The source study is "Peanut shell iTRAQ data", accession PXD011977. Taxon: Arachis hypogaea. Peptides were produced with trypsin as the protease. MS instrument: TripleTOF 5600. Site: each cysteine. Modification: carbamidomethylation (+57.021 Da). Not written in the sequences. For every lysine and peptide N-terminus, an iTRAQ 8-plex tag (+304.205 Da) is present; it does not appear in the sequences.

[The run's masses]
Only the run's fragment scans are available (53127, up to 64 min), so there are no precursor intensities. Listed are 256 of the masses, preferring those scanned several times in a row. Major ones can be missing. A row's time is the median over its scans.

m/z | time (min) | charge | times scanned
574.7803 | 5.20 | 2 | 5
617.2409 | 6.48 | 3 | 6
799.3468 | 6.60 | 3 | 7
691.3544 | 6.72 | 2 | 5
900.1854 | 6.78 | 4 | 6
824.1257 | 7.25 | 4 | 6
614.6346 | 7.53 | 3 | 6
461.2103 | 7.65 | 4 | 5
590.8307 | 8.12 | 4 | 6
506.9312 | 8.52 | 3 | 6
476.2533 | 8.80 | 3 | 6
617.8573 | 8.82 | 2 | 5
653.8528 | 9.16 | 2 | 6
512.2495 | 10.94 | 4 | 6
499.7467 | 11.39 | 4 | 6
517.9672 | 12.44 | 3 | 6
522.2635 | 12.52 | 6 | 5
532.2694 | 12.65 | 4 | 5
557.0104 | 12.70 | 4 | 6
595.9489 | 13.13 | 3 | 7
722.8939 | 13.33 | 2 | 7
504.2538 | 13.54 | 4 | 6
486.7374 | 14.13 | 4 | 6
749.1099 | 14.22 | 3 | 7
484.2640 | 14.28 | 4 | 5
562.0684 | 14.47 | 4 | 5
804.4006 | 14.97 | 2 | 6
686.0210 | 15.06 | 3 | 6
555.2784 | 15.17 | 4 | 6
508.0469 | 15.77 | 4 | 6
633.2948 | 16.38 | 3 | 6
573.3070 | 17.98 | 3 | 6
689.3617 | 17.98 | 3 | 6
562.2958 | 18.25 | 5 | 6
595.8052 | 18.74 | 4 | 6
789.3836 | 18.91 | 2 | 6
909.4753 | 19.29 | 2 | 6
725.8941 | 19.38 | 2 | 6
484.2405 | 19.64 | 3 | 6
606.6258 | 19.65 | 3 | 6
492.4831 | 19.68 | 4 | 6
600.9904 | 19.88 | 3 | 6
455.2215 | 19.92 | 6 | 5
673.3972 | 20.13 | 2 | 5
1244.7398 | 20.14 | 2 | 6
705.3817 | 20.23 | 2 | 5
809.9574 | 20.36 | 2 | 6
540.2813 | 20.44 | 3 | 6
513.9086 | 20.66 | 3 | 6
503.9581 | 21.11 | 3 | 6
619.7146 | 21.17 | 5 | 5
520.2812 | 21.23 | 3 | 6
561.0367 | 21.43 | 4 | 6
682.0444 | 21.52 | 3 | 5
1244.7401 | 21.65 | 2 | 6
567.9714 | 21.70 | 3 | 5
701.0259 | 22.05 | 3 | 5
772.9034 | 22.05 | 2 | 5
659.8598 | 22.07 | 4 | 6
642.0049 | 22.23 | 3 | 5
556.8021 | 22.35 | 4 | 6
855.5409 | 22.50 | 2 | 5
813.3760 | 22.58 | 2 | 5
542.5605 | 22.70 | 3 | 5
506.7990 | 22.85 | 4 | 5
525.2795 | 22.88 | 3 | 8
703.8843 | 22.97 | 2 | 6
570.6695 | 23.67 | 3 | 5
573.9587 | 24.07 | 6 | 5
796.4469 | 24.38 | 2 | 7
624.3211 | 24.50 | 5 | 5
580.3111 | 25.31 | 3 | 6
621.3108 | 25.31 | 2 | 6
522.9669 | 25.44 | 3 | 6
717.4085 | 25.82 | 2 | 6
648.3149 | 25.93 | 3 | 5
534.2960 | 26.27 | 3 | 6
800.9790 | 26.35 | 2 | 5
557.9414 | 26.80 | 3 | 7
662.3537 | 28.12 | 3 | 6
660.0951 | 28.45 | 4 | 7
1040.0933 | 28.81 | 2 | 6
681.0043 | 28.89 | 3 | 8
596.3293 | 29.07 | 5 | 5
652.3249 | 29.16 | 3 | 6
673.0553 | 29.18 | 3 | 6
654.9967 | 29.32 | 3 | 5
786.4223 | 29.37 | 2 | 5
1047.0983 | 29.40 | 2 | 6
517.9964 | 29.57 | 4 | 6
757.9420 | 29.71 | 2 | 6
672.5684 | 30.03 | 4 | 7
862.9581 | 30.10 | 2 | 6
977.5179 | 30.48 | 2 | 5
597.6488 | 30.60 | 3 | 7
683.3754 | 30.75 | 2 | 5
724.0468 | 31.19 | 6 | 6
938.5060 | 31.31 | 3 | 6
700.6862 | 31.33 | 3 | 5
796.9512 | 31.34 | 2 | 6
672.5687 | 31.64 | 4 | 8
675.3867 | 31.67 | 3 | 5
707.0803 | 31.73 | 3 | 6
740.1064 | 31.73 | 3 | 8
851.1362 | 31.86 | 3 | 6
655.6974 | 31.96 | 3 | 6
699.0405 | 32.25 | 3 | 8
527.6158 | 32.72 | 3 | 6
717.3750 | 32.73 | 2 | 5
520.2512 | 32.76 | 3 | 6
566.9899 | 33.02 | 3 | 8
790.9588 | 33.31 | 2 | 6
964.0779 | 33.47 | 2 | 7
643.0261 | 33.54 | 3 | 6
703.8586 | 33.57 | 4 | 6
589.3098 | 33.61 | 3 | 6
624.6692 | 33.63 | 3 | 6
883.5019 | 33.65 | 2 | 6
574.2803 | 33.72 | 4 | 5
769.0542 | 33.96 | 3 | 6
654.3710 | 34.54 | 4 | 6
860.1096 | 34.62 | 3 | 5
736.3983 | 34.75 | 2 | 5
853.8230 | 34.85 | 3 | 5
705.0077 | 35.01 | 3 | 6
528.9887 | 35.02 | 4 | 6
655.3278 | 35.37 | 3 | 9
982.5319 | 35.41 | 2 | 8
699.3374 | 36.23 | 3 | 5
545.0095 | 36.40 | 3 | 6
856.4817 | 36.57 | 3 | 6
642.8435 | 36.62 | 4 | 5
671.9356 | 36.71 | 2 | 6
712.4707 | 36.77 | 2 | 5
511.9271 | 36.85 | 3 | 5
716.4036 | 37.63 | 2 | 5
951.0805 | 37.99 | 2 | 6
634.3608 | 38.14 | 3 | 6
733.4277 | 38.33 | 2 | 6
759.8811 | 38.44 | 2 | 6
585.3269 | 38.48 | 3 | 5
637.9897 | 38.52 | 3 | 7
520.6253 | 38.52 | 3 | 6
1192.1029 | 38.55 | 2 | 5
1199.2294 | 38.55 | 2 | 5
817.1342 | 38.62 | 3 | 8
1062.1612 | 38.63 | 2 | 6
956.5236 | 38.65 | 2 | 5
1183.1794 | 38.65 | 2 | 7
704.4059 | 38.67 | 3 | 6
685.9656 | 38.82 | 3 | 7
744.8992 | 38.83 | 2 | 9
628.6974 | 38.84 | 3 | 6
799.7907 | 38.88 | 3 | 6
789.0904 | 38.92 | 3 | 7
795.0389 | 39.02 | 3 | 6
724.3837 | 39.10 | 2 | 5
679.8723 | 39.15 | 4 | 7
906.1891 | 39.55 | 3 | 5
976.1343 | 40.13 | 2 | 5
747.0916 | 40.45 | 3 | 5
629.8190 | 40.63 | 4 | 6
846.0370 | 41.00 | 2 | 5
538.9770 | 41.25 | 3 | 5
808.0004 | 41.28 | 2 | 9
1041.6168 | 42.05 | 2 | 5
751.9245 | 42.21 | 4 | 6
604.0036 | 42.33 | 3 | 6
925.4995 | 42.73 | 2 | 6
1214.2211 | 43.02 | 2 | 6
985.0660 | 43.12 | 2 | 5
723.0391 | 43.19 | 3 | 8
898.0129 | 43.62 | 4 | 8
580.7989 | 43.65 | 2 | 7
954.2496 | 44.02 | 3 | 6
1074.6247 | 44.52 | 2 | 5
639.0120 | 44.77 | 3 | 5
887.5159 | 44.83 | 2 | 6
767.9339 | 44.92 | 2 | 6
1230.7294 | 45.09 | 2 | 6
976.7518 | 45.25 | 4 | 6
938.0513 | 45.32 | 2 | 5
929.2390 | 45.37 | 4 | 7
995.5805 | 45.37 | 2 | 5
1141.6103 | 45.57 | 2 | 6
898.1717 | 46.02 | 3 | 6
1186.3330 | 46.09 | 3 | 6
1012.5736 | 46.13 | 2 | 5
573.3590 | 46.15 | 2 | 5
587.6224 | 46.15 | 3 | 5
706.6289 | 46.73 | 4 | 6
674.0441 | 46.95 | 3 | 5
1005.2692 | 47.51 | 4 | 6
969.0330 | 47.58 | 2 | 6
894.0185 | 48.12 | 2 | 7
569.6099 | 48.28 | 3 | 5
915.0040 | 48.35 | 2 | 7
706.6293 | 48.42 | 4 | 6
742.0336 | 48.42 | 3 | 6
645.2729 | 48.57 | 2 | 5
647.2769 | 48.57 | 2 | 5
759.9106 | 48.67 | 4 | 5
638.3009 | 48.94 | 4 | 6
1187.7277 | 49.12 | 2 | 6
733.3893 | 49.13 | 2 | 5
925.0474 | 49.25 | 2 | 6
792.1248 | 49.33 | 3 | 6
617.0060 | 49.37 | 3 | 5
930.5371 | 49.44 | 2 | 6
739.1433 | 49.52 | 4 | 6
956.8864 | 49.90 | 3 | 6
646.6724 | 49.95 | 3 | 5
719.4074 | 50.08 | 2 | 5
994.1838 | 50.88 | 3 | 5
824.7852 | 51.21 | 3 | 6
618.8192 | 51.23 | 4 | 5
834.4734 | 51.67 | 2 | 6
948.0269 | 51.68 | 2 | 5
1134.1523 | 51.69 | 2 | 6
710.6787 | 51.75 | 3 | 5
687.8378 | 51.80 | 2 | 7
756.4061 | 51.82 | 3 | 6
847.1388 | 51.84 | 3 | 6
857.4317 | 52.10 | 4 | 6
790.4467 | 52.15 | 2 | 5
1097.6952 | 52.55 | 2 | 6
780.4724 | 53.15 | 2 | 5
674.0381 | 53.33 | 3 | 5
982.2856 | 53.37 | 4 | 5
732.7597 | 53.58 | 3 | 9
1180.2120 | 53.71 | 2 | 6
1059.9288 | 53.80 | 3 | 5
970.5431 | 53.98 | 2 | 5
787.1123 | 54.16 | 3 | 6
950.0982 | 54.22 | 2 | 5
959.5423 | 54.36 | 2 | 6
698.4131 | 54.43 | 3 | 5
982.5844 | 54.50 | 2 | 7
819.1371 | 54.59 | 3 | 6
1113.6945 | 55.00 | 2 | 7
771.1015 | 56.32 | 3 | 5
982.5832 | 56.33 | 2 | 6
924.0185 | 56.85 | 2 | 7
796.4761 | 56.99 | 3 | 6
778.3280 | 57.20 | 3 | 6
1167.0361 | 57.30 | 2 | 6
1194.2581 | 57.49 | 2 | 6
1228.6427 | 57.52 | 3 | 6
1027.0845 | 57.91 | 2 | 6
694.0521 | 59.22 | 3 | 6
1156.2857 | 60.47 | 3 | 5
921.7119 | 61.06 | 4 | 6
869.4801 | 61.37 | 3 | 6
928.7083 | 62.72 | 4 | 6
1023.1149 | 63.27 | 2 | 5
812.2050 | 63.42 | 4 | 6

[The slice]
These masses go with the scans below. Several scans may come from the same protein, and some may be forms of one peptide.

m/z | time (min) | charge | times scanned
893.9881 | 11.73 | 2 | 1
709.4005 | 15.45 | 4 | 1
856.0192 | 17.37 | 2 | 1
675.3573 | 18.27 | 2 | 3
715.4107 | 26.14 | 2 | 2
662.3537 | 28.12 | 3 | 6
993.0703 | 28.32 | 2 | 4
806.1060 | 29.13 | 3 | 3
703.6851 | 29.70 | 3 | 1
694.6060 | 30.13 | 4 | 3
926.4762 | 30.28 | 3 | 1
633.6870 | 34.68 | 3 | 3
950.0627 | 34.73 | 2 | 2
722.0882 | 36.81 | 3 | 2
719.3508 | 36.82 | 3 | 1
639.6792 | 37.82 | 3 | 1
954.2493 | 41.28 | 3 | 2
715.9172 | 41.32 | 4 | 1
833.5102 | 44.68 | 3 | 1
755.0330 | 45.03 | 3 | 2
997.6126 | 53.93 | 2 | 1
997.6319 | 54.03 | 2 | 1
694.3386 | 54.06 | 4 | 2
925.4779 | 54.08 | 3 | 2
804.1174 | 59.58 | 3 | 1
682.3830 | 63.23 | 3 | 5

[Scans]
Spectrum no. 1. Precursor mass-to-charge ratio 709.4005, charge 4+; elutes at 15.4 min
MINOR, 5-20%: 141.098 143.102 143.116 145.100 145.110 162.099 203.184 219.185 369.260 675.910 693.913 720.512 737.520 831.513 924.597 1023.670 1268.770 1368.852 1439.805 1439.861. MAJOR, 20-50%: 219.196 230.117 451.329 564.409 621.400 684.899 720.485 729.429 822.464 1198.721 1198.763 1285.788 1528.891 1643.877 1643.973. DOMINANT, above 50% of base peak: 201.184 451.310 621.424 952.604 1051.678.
Peak identities:
- y1, 451.310
- y2, 564.409
- y3, 621.424
- y4, 720.485
- b1, 737.520
- b1^2+, 369.260
- b3, 952.604
- b4, 1051.678
- b5, 1198.721
- b6, 1285.788
- b7^2+, 693.913
- b8^2+, 729.429
- b9, 1528.891
- b10^2+, 822.464
- y5-17, 831.513
- b6-17, 1268.770
- b7-18^2+, 684.899
- b8-18, 1439.861
- a3, 924.597
- a4, 1023.670
Assignment: KSQVFSTAADNQTQVGIK [high, 99%]
Source protein: Heat shock 70 kDa protein, mitochondrial (Ahy_A10g050887, A0A445BAR6)

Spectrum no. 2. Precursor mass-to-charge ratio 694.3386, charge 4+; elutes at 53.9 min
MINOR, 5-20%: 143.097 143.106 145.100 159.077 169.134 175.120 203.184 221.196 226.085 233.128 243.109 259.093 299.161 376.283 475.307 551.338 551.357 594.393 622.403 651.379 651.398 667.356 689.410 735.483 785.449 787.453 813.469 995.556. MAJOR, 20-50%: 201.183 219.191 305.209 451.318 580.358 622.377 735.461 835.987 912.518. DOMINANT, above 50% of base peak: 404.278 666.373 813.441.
Peak identities:
- y1, 451.318
- y2, 580.358
- y3, 651.398
- b1, 404.278
- b2, 551.357
- b3, 666.373
- b4, 813.441
- b5, 912.518
- a1, 376.283
- a4, 785.449
- internal-GT, 159.077
- internal-NQ, 243.109
- whole tag, 305.209
Assignment: VFDFVNQESDFFGTDAAEK [fairly high, 90%]
Source protein: CS domain-containing protein (Ahy_A08g038016, A0A445BSD7)

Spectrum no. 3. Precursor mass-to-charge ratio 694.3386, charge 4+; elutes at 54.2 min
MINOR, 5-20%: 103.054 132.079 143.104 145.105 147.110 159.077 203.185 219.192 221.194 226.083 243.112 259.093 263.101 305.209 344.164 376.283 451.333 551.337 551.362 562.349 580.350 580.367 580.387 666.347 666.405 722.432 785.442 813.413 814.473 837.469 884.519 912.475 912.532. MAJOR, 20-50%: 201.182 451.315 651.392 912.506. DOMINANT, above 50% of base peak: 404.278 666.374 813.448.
The same precursor as scan 2 and at about the same time. Shared peaks include that scan's b1, b3, b4, b5, y1, y2 and y3.
Peak identities:
- y1, 451.315
- y2, 580.367
- y3, 651.392
- y4, 722.432
- y5, 837.469
- b1, 404.278
- b3, 666.374
- b4, 813.448
- b5, 912.506
- y2-18, 562.349
- a1, 376.283
- a4, 785.442
- a5, 884.519
- internal-GT, 159.077
- internal-FD, 263.101
- whole tag, 305.209
Assignment: VFDFVNQESDFFGTDAAEK [high, 99%]
Source protein: CS domain-containing protein (Ahy_A08g038016, A0A445BSD7)

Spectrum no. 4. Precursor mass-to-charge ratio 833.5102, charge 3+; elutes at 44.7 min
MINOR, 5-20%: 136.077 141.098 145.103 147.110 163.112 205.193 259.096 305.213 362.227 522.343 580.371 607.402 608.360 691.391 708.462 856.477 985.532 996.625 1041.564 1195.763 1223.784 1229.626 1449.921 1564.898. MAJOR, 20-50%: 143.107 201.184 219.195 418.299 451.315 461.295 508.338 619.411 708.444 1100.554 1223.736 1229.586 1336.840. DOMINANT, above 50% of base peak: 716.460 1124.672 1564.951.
Peak identities:
- y1, 451.315
- y2, 508.338
- y3, 607.402
- y4, 708.462
- b4, 996.625
- b5, 1124.672
- b6, 1223.736
- b7, 1336.840
- b8, 1449.921
- b9, 1564.951
- b8-18^2+, 716.460
- a6, 1195.763
- whole tag, 305.213
Assignment: KTSAQVILDLITVGK [high, 99%]
Source protein: Uncharacterized protein (Ahy_B05g074819, A0A444YZV2)

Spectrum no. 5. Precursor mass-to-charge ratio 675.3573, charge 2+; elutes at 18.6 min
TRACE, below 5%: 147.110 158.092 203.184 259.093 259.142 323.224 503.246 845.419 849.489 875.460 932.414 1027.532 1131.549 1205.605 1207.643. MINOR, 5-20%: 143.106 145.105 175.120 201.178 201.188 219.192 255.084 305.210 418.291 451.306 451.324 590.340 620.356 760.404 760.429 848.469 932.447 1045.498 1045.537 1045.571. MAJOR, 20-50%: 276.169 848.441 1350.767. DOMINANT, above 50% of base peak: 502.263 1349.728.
Peak identities:
- y1, 175.120
- y2, 276.169
- y4, 502.263
- y8, 932.447
- b1, 418.291
- b3, 620.356
- b5, 848.469
- y1-17, 158.092
- y2-17, 259.142
- parent, 1349.728
Assignment: LSDLDPETR [high, 99%]
Source protein: CS domain-containing protein (Ahy_A08g038016, A0A445BSD7)

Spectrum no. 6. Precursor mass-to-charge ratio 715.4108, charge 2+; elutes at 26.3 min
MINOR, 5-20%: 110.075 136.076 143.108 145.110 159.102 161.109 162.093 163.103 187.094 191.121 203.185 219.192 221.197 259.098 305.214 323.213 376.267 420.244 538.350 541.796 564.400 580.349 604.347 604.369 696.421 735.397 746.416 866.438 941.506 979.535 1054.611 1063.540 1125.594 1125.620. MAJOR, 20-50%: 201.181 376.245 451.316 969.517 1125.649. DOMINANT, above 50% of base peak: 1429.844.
Peak identities:
- y1, 451.316
- y2, 564.400
- y5, 941.506
- b1, 376.245
- b4, 735.397
- b5, 866.438
- whole tag, 305.214
Assignment: AIDMMLK [fairly high, 95%]
Source protein: Uncharacterized protein (Ahy_B05g074819, A0A444YZV2)

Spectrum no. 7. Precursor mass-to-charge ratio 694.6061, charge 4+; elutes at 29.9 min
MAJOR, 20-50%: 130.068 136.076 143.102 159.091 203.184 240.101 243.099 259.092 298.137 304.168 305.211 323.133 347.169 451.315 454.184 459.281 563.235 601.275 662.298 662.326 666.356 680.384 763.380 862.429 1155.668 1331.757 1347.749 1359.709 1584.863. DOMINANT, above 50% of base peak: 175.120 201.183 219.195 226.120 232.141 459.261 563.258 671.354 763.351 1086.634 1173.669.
Peak identities:
- y1, 175.120
- y2, 232.141
- y3, 347.169
- y5, 563.235
- y6, 662.298
- y7, 763.351
- y8, 862.429
- b4, 1086.634
- b5, 1173.669
- b6^2+, 680.384
- b8, 1584.863
- b5-18, 1155.668
- imm(W), 159.091
- whole tag, 305.211
Assignment: SKFDSWPQITDVTVSEDGR [high, 99%]
Source protein: HP domain-containing protein (Ahy_A04g020442, A0A445DHP5)

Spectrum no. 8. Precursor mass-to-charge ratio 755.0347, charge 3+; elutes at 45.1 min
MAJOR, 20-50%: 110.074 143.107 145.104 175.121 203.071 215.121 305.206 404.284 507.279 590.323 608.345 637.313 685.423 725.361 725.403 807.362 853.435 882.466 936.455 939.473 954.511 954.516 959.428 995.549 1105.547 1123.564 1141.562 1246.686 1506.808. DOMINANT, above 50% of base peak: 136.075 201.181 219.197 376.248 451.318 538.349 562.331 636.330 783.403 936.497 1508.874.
Peak identities:
- y1, 175.121
- y6, 807.362
- b1, 376.248
- b3, 636.330
- b4, 783.403
- b5, 882.466
- b8-18, 1123.564
Assignment: AMEFVGTTVESLNM[Oxidation]EER [fairly high, 90%]
Source protein: Aconitase/3-isopropylmalate dehydratase large subunit alpha/beta/alpha domain-containing protein (Ahy_A08g041269, A0A445C252)

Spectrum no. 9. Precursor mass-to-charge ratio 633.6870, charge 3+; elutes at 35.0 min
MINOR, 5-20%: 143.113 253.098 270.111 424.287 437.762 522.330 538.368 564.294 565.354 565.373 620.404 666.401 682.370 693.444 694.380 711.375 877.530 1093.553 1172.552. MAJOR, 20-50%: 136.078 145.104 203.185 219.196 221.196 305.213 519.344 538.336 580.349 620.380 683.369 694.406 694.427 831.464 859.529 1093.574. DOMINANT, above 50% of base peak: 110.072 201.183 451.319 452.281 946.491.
Peak identities:
- y1, 451.319
- y2, 580.349
- y3, 693.444
- b1, 452.281
- b2, 565.373
- b3, 694.406
- b4, 831.464
- b5, 946.491
- b6, 1093.553
- a1, 424.287
- a3, 666.401
- imm(H), 110.072
- whole tag, 305.213
Assignment: FLEHDFLLEK [medium, 80%] or FIEHDFLLEK [very low, 20%]
Mass alone cannot separate the I and L versions.
Source protein: HP domain-containing protein (Ahy_A04g020442, A0A445DHP5)

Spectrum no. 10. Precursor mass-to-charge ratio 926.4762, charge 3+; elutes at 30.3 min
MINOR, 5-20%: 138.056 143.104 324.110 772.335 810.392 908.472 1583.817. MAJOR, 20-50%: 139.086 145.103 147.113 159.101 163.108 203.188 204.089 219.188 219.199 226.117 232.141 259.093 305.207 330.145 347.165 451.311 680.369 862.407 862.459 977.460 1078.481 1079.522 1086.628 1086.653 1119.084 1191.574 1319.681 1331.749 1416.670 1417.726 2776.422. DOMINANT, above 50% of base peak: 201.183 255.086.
Peak identities:
- y2, 232.141
- y3, 347.165
- y8, 862.407
- y9, 977.460
- y10, 1078.481
- y11, 1191.574
- y13, 1416.670
- b4, 1086.653
- b6^2+, 680.369
- y3-17, 330.145
Assignment: SKFDSWPQITDVTVSEDGR via the M+2 peak [fairly high, 90%]
Source protein: HP domain-containing protein (Ahy_A04g020442, A0A445DHP5)

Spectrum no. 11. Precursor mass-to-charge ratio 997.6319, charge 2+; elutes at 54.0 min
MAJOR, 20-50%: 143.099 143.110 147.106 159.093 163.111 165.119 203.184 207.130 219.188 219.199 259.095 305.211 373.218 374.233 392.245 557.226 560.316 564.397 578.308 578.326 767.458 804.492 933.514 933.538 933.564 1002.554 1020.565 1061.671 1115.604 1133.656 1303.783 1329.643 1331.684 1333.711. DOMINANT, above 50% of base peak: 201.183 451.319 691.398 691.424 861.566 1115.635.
Peak identities:
- y1, 451.319
- y2, 564.397
- y5, 861.566
- y7, 1061.671
- b1, 392.245
- b2, 578.326
- b3, 691.398
- b4, 804.492
- b5, 933.538
- b6, 1020.565
- b7, 1133.656
- b2-18, 560.316
- b6-18, 1002.554
- b7-18, 1115.635
- imm(W), 159.093
- whole tag, 305.211
Assignment: SWIIESLPSILK [high, 99%]
Source protein: Heat shock 70 kDa protein, mitochondrial (Ahy_A10g050887, A0A445BAR6)

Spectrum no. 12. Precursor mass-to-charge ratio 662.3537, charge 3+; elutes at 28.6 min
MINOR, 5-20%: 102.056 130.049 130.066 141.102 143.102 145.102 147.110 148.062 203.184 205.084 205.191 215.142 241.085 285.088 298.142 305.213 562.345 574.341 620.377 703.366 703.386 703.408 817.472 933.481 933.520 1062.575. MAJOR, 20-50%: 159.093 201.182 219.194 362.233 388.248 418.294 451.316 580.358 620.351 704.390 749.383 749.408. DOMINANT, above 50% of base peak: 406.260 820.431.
Peak identities:
- y1, 451.316
- y2, 580.358
- b1, 418.294
- b3, 620.351
- b5, 820.431
- b6, 933.520
- y2-18, 562.345
- imm(E), 102.056
- whole tag, 305.213
Assignment: LSDEAIEETLEK [high, 99%]
Source protein: Cullin-1 (Ahy_A05g022378, A0A445D0L5)

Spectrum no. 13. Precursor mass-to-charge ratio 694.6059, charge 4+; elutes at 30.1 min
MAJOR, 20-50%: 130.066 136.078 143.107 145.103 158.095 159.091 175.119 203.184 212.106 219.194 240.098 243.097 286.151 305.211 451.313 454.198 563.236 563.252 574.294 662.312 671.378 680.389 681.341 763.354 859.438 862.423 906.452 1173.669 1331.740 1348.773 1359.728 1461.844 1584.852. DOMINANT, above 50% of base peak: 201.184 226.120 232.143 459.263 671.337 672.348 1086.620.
The same precursor as scan 7 and at about the same time. The peaks in common include scan 7's b6^2+, b8, y1, y2, y5, y6, y7 and y8.
Peak identities:
- y1, 175.119
- y2, 232.143
- y5, 563.236
- y6, 662.312
- y7, 763.354
- y8, 862.423
- b4, 1086.620
- b5, 1173.669
- b6, 1359.728
- b6^2+, 680.389
- b8, 1584.852
- y1-17, 158.095
- b6-18^2+, 671.378
- imm(W), 159.091
- whole tag, 305.211
Assignment: SKFDSWPQITDVTVSEDGR [high, 99%]
Source protein: HP domain-containing protein (Ahy_A04g020442, A0A445DHP5)

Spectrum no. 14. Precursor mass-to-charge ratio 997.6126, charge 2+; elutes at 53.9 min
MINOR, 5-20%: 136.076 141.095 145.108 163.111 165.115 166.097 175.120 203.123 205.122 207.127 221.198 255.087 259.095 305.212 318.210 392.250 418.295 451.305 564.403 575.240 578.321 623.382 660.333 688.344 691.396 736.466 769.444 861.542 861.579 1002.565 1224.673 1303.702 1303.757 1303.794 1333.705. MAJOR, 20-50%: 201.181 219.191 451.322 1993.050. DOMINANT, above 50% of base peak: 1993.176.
Same precursor as scan 11 and at about the same time. Recurring here: scan 11's b1, b2, b3, y1, y2 and y5.
Peak identities:
- y1, 451.322
- y2, 564.403
- y5, 861.579
- y9, 1303.794
- b1, 392.250
- b2, 578.321
- b3, 691.396
- b6-18, 1002.565
- whole tag, 305.212
Assignment: SWIIESLPSILK [high, 99%]
Source protein: Heat shock 70 kDa protein, mitochondrial (Ahy_A10g050887, A0A445BAR6)

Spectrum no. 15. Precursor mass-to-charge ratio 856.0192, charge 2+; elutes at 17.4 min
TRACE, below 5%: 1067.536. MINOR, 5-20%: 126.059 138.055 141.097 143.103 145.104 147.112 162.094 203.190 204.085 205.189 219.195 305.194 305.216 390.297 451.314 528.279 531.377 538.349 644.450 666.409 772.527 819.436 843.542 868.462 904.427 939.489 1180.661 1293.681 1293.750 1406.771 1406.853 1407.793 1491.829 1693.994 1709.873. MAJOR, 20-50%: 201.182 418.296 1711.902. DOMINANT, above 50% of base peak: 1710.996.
Peak identities:
- y1, 451.314
- y2, 538.349
- y3, 666.409
- y5, 868.462
- y6, 939.489
- y8, 1180.661
- y9, 1293.750
- b1, 418.296
- b2, 531.377
- b4, 772.527
- a1, 390.297
Assignment: ILLQASDQSK [high, 99%]
Source protein: HP domain-containing protein (Ahy_A04g020442, A0A445DHP5)

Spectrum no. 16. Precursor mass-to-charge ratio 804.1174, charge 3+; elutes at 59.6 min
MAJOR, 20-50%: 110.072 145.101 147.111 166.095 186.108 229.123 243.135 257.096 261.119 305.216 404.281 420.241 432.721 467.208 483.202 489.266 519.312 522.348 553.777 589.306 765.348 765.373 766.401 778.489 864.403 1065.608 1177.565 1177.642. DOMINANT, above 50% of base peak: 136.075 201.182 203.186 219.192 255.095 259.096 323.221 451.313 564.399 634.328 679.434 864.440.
Peak identities:
- y1, 451.313
- y2, 564.399
- y3, 679.434
- y4, 778.489
- b1, 420.241
- b2, 519.312
- b3, 634.328
- b4, 765.373
- b5, 864.440
Assignment: DVDMVIEAVIENVN[Deamidated]LK [high, 98%]
Source protein: Uncharacterized protein (Ahy_B05g074819, A0A444YZV2)

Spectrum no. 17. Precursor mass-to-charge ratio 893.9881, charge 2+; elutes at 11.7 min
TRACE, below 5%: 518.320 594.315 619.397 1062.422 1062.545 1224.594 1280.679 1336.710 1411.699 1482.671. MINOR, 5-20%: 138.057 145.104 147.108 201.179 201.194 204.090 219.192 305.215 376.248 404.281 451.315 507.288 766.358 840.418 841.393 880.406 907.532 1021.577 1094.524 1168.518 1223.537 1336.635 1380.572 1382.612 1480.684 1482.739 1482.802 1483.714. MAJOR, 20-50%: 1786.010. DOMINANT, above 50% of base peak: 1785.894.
Peak identities:
- y1, 451.315
- y5, 907.532
- y6, 1021.577
- y9, 1280.679
- y10, 1411.699
- b1, 376.248
- b2, 507.288
- b3, 594.315
- b5, 766.358
- b6, 880.406
- b9, 1223.537
- b10, 1336.635
Assignment: AMSGDNVDEIK [high, 99%]
Source protein: a variant or close relative of Heat shock 70 kDa protein, mitochondrial (Ahy_A10g050887, A0A445BAR6)

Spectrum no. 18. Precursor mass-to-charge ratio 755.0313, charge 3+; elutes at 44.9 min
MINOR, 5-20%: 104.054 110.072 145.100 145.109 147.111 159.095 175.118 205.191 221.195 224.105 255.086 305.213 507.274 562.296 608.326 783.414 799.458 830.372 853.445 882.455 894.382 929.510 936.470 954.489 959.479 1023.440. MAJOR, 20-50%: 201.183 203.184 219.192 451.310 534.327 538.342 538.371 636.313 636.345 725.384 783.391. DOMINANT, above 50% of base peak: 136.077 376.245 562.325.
Same precursor as scan 8 and at about the same time. Recurring here: scan 8's b1, b3, b4, b5 and y1.
Peak identities:
- y1, 175.118
- y7, 894.382
- y8, 1023.440
- b1, 376.245
- b2, 507.274
- b3, 636.345
- b4, 783.391
- b5, 882.455
- a3, 608.326
- imm(M), 104.054
Assignment: AMEFVGTTVESLNM[Oxidation]EER [fairly high, 90%]
Source protein: Aconitase/3-isopropylmalate dehydratase large subunit alpha/beta/alpha domain-containing protein (Ahy_A08g041269, A0A445C252)

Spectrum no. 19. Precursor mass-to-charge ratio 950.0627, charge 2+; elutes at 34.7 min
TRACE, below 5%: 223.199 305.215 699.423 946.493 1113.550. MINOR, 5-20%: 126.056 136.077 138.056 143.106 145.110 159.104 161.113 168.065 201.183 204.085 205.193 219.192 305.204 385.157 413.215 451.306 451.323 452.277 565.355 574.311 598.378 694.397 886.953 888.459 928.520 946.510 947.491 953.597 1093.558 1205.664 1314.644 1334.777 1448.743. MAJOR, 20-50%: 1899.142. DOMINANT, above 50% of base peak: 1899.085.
Peak identities:
- y1, 451.323
- y5, 953.597
- y7, 1205.664
- b1, 452.277
- b2, 565.355
- b3, 694.397
- b5, 946.493
- b6, 1093.558
- b9, 1448.743
Assignment: FLEHDFLLEK [medium, 70%] or FIEHDFLLEK [very low, 20%]
Mass alone cannot separate the I and L versions.
Source protein: HP domain-containing protein (Ahy_A04g020442, A0A445DHP5)

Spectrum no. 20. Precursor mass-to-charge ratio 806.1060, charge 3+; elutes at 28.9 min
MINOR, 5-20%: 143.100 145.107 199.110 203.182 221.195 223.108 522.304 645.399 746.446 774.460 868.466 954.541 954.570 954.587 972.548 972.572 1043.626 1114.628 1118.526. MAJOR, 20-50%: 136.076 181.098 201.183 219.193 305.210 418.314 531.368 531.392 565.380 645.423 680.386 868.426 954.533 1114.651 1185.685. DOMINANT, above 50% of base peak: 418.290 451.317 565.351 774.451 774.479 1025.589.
Peak identities:
- y1, 451.317
- y2, 565.351
- y3, 680.386
- y5, 868.466
- y7, 1118.526
- b1, 418.290
- b3, 645.423
- b4, 774.460
- b6, 972.572
- b8, 1114.651
- b9, 1185.685
- b6-18, 954.570
- b7-18, 1025.589
- imm(Y), 136.076
- whole tag, 305.210
Assignment: IINEPTAAALSYGMN[Deamidated]NK [fairly high, 95%]
Source protein: Heat shock 70 kDa protein, mitochondrial (Ahy_A10g050887, A0A445BAR6)

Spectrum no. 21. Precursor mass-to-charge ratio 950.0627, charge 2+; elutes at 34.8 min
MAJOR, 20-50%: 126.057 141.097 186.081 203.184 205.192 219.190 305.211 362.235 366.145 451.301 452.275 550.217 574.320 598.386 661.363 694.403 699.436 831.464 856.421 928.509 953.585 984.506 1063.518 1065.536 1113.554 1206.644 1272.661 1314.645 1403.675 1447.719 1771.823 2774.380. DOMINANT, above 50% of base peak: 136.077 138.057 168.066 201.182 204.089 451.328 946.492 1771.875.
Peak identities:
- y5, 953.585
- b1, 452.275
- b3, 694.403
- b4, 831.464
- b5, 946.492
- b7, 1206.644
- whole tag, 305.211
Assignment: FLEHDFLLEK [medium, 70%] or FIEHDFLLEK [very low, 20%]
Mass alone cannot separate the I and L versions.
Source protein: HP domain-containing protein (Ahy_A04g020442, A0A445DHP5)

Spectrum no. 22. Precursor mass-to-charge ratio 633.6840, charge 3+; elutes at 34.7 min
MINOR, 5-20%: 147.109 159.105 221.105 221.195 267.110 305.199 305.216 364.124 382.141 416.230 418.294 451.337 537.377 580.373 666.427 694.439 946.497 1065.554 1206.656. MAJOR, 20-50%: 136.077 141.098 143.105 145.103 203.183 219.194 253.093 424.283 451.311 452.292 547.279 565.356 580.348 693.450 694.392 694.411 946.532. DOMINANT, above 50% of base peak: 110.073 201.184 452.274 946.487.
Peak identities:
- y1, 451.311
- y2, 580.348
- y3, 693.450
- b1, 452.274
- b2, 565.356
- b3, 694.411
- b4^2+, 416.230
- b5, 946.497
- b6^2+, 547.279
- b7, 1206.656
- a1, 424.283
- a2, 537.377
- imm(H), 110.073
Assignment: FLEHDFLLEK [medium, 80%] or FIEHDFLLEK [very low, 20%]
Mass alone cannot separate the I and L versions.
Source protein: HP domain-containing protein (Ahy_A04g020442, A0A445DHP5)

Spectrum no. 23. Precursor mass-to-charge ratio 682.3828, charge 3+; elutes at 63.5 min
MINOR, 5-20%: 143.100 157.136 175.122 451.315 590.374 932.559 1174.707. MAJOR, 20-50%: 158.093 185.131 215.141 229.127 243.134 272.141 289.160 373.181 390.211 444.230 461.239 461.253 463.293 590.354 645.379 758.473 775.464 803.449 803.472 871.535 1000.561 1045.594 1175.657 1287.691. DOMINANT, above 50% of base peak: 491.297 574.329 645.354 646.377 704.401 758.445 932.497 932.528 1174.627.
Peak identities:
- y1, 175.122
- y3, 289.160
- y4, 390.211
- y5, 461.253
- y6, 574.329
- y7, 645.379
- y8, 758.445
- y9, 871.535
- y10, 1000.561
- b1, 491.297
- b2, 590.354
- b4, 704.401
- b5, 803.472
- b6, 932.528
- b7, 1045.594
- b8, 1174.627
- y1-17, 158.093
- y4-17, 373.181
- a1, 463.293
- internal-EL-28, 215.141
- internal-EL, 243.134
Assignment: WVGGVELELIAIATGGR [high, 99%]
Source protein: T-complex protein 1 subunit epsilon (Ahy_B10g101769, A0A444X0C6)

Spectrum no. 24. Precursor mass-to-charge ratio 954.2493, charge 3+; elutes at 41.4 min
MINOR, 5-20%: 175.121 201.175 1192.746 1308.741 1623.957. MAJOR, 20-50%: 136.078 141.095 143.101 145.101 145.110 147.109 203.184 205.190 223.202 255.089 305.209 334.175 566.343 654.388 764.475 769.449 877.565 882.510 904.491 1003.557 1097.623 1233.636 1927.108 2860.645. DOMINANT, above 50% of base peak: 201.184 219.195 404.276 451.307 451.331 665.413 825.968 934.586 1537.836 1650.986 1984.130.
Peak identities:
- y2, 566.343
- y3, 665.413
- y4, 764.475
- y5, 877.565
- y6, 934.586
- b1, 404.276
- b6, 1192.746
- b7^2+, 654.388
- b9^2+, 769.449
- b10^2+, 825.968
- b11^2+, 882.510
- b12, 1927.108
- b13, 1984.130
- internal-IYG, 334.175
- imm(Y), 136.078
- whole tag, 305.209
Assignment: VGGKLEDTELIYGIVVDK [high, 99%]
Source protein: T-complex protein 1 subunit epsilon (Ahy_B10g101769, A0A444X0C6)

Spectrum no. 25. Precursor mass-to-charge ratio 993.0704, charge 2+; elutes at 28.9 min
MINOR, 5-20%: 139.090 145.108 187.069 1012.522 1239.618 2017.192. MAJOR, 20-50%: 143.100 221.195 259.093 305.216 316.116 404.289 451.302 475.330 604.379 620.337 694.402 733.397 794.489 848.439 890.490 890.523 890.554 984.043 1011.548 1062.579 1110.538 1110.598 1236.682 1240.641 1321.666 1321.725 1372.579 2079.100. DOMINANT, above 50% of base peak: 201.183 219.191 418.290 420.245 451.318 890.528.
Peak identities:
- y1, 451.318
- y4, 794.489
- y8, 1236.682
- b1, 418.290
- b7, 1062.579
- parent-18^2+, 984.043
Assignment: LSDEAIEETLEK [fairly high, 90%]
Source protein: Cullin-1 (Ahy_A05g022378, A0A445D0L5)

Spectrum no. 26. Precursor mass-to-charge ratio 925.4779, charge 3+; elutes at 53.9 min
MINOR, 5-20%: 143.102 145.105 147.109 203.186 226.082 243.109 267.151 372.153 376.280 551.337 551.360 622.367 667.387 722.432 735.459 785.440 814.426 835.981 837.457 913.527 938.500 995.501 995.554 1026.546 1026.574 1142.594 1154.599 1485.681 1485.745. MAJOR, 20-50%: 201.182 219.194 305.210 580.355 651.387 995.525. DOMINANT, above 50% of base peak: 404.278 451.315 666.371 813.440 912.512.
The same neutral mass as scan 2, in a different charge state and at about the same time. Recurring here: that scan's b1, b3, b4, b5, y1, y2 and y3.
Peak identities:
- y1, 451.315
- y2, 580.355
- y3, 651.387
- y4, 722.432
- y5, 837.457
- y6, 938.500
- y7, 995.525
- y8, 1142.594
- b1, 404.278
- b2, 551.337
- b3, 666.371
- b4, 813.440
- b5, 912.512
- b6, 1026.546
- b7, 1154.599
- a1, 376.280
- a4, 785.440
- internal-NQ, 243.109
- whole tag, 305.210
Assignment: VFDFVNQESDFFGTDAAEK [high, 99%]
Source protein: CS domain-containing protein (Ahy_A08g038016, A0A445BSD7)

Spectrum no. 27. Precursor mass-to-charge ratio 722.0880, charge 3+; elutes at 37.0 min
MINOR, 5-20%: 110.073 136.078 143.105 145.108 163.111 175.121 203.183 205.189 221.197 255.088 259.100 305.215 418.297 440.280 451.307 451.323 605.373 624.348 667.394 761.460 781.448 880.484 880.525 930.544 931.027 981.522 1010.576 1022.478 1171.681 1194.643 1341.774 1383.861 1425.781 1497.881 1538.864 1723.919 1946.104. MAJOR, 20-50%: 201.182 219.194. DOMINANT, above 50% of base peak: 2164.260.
Peak identities:
- y1, 175.121
- y5, 667.394
- y7, 880.484
- b5, 1171.681
- b7, 1383.861
- b8, 1497.881
- parent, 2164.260
- imm(H), 110.073
- whole tag, 305.215
Assignment: SKFEALVNHLIER [fairly high, 90%]
Source protein: Heat shock 70 kDa protein, mitochondrial (Ahy_A10g050887, A0A445BAR6)

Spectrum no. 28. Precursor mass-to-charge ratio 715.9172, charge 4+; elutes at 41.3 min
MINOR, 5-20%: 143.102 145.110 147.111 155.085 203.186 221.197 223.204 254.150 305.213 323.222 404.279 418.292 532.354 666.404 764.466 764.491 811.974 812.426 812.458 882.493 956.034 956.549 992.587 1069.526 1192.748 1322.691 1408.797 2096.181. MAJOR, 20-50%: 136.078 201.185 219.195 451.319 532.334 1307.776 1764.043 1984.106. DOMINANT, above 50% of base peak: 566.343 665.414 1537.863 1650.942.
The same neutral mass as scan 24, in a different charge state and at about the same time. The peaks in common include that scan's b1, b6, b13, y2, y3 and y4.
Peak identities:
- y1, 451.319
- y2, 566.343
- y3, 665.414
- y4, 764.491
- y14^2+, 956.034
- b1, 404.279
- b5^2+, 532.354
- b6, 1192.748
- b7, 1307.776
- b9, 1537.863
- b10, 1650.942
- b11, 1764.043
- b13, 1984.106
- imm(Y), 136.078
- whole tag, 305.213
Assignment: VGGKLEDTELIYGIVVDK [high, 99%]
Source protein: T-complex protein 1 subunit epsilon (Ahy_B10g101769, A0A444X0C6)

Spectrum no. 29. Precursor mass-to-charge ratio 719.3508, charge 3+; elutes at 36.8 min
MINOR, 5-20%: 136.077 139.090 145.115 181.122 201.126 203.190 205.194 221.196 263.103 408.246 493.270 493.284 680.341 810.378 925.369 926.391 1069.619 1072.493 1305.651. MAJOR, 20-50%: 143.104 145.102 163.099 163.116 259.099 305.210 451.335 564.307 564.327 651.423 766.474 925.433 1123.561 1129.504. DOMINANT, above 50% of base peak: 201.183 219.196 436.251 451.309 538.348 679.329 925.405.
Peak identities:
- y2, 538.348
- y3, 651.423
- y4, 766.474
- b1, 436.251
- b2, 493.270
- b3, 564.307
- b4, 679.329
- b5, 810.378
- b6, 925.405
- b7, 1072.493
- b8, 1129.504
- whole tag, 305.210
Assignment: MGADMDFGNFDLSK [high, 99%]
Source protein: Co-chaperone protein p23 (Ahy_B09g099264, A0A444XTA9)

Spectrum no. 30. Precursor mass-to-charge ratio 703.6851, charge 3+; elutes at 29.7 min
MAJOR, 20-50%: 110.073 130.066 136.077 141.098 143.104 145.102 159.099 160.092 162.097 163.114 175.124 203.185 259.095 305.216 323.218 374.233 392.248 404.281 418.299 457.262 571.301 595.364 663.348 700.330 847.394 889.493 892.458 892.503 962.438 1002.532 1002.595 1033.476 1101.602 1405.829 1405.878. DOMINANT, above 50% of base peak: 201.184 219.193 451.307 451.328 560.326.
Peak identities:
- y4, 457.262
- y5, 571.301
- y6, 700.330
- y7, 847.394
- y8, 962.438
- y9, 1033.476
- b1, 392.248
- b3, 560.326
- b6, 892.503
- whole tag, 305.216
Assignment: SPAFNALAAN[Deamidated]FENPNAR [medium, 80%]
Source protein: HP domain-containing protein (Ahy_A04g020442, A0A445DHP5), if the peptide is right

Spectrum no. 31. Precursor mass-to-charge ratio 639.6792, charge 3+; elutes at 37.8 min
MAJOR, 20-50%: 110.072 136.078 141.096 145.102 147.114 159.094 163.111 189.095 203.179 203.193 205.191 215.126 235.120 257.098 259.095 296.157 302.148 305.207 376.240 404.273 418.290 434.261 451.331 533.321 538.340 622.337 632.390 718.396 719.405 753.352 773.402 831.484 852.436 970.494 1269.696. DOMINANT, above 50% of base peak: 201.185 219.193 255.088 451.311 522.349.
Peak identities:
- y1, 451.311
- y2, 522.349
- y7^2+, 533.321
- b4, 753.352
- whole tag, 305.207
Assignment: MEGMVTDLTLAK [medium, 80%] or LDSRNCSEISK [very low, 5%]
The evidence is split between these peptides.
Source protein: a variant or close relative of Cullin-1 (Ahy_A05g022378, A0A445D0L5), if the peptide is right

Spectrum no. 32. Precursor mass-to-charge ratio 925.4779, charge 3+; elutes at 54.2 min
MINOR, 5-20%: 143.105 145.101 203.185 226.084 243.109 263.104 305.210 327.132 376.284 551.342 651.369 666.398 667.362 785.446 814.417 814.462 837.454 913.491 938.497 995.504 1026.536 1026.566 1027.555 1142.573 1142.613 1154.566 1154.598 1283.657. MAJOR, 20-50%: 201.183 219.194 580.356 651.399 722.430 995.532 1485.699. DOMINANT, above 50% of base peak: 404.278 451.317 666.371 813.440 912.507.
Same precursor as scan 26 and at about the same time. The peaks in common include scan 26's y1, y2, y3, y4, y5, y6, y7 and y8.
Peak identities:
- y1, 451.317
- y2, 580.356
- y3, 651.399
- y4, 722.430
- y5, 837.454
- y6, 938.497
- y7, 995.532
- y8, 1142.613
- b1, 404.278
- b2, 551.342
- b3, 666.371
- b4, 813.440
- b5, 912.507
- b6, 1026.566
- b7, 1154.598
- b8, 1283.657
- b10, 1485.699
- a1, 376.284
- a4, 785.446
- internal-NQ, 243.109
- whole tag, 305.210
Assignment: VFDFVNQESDFFGTDAAEK [high, 99%]
Source protein: CS domain-containing protein (Ahy_A08g038016, A0A445BSD7)

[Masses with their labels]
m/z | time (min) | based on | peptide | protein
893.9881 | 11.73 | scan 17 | AMSGDNVDEIK | a variant or close relative of Heat shock 70 kDa protein, mitochondrial (A0A445BAR6)
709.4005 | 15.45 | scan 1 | KSQVFSTAADNQTQVGIK | Heat shock 70 kDa protein, mitochondrial (A0A445BAR6)
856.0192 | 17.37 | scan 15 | ILLQASDQSK | HP domain-containing protein (A0A445DHP5)
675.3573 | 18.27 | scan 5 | LSDLDPETR | CS domain-containing protein (A0A445BSD7)
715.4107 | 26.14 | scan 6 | AIDMMLK | Uncharacterized protein (A0A444YZV2)
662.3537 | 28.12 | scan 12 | LSDEAIEETLEK | Cullin-1 (A0A445D0L5)
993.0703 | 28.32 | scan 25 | LSDEAIEETLEK | Cullin-1 (A0A445D0L5)
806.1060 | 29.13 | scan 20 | IINEPTAAALSYGMN[Deamidated]NK | Heat shock 70 kDa protein, mitochondrial (A0A445BAR6)
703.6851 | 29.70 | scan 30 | SPAFNALAAN[Deamidated]FENPNAR (uncertain) | HP domain-containing protein (A0A445DHP5), if the peptide is right
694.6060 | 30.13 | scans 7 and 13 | SKFDSWPQITDVTVSEDGR | HP domain-containing protein (A0A445DHP5)
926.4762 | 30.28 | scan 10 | SKFDSWPQITDVTVSEDGR via the M+2 peak | HP domain-containing protein (A0A445DHP5)
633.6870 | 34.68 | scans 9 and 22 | FLEHDFLLEK (I or L uncertain) | HP domain-containing protein (A0A445DHP5)
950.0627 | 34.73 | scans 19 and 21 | FLEHDFLLEK (I or L uncertain) | HP domain-containing protein (A0A445DHP5)
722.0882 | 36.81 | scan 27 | SKFEALVNHLIER | Heat shock 70 kDa protein, mitochondrial (A0A445BAR6)
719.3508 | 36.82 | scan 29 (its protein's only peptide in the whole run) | MGADMDFGNFDLSK | Co-chaperone protein p23 (A0A444XTA9) (rests on one peptide)
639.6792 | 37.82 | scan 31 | MEGMVTDLTLAK (uncertain) | a variant or close relative of Cullin-1 (A0A445D0L5), if the peptide is right
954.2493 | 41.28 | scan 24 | VGGKLEDTELIYGIVVDK | T-complex protein 1 subunit epsilon (A0A444X0C6)
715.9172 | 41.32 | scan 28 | VGGKLEDTELIYGIVVDK | T-complex protein 1 subunit epsilon (A0A444X0C6)
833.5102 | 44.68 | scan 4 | KTSAQVILDLITVGK | Uncharacterized protein (A0A444YZV2)
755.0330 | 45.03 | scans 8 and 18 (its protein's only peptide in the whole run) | AMEFVGTTVESLNM[Oxidation]EER | Aconitase/3-isopropylmalate dehydratase large subunit alpha/beta/alpha domain-containing protein (A0A445C252) (rests on one peptide)
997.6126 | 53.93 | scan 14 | SWIIESLPSILK | Heat shock 70 kDa protein, mitochondrial (A0A445BAR6)
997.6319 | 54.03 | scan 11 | SWIIESLPSILK | Heat shock 70 kDa protein, mitochondrial (A0A445BAR6)
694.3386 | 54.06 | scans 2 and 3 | VFDFVNQESDFFGTDAAEK | CS domain-containing protein (A0A445BSD7)
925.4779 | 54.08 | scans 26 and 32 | VFDFVNQESDFFGTDAAEK | CS domain-containing protein (A0A445BSD7)
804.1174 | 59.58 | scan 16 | DVDMVIEAVIENVN[Deamidated]LK | Uncharacterized protein (A0A444YZV2)
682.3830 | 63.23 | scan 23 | WVGGVELELIAIATGGR | T-complex protein 1 subunit epsilon (A0A444X0C6)

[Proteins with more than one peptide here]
- Scans 1, 11, 14, 17, 20 and 27: 5 peptides of Heat shock 70 kDa protein, mitochondrial (Ahy_A10g050887, A0A445BAR6) or of its close relatives.
- Scans 2, 3, 5, 26 and 32: 2 peptides of CS domain-containing protein (Ahy_A08g038016, A0A445BSD7). These scans cover residues 53-71 and 245-253 of its 300 residues.
- Scans 4, 6 and 16: 3 peptides of Uncharacterized protein (Ahy_B05g074819, A0A444YZV2). These scans cover residues 160-166, 388-403 and 464-478 of its 725 residues.
- Scans 7, 9, 10, 13, 15, 19, 21 and 22: 3 peptides of HP domain-containing protein (Ahy_A04g020442, A0A445DHP5). These scans cover residues 335-353, 401-410 and 680-689 of its 975 residues. Scan 30 may belong here too.
- Scans 23, 24 and 28: 2 peptides of T-complex protein 1 subunit epsilon (Ahy_B10g101769, A0A444X0C6). These scans cover residues 211-228 and 320-336 of its 591 residues.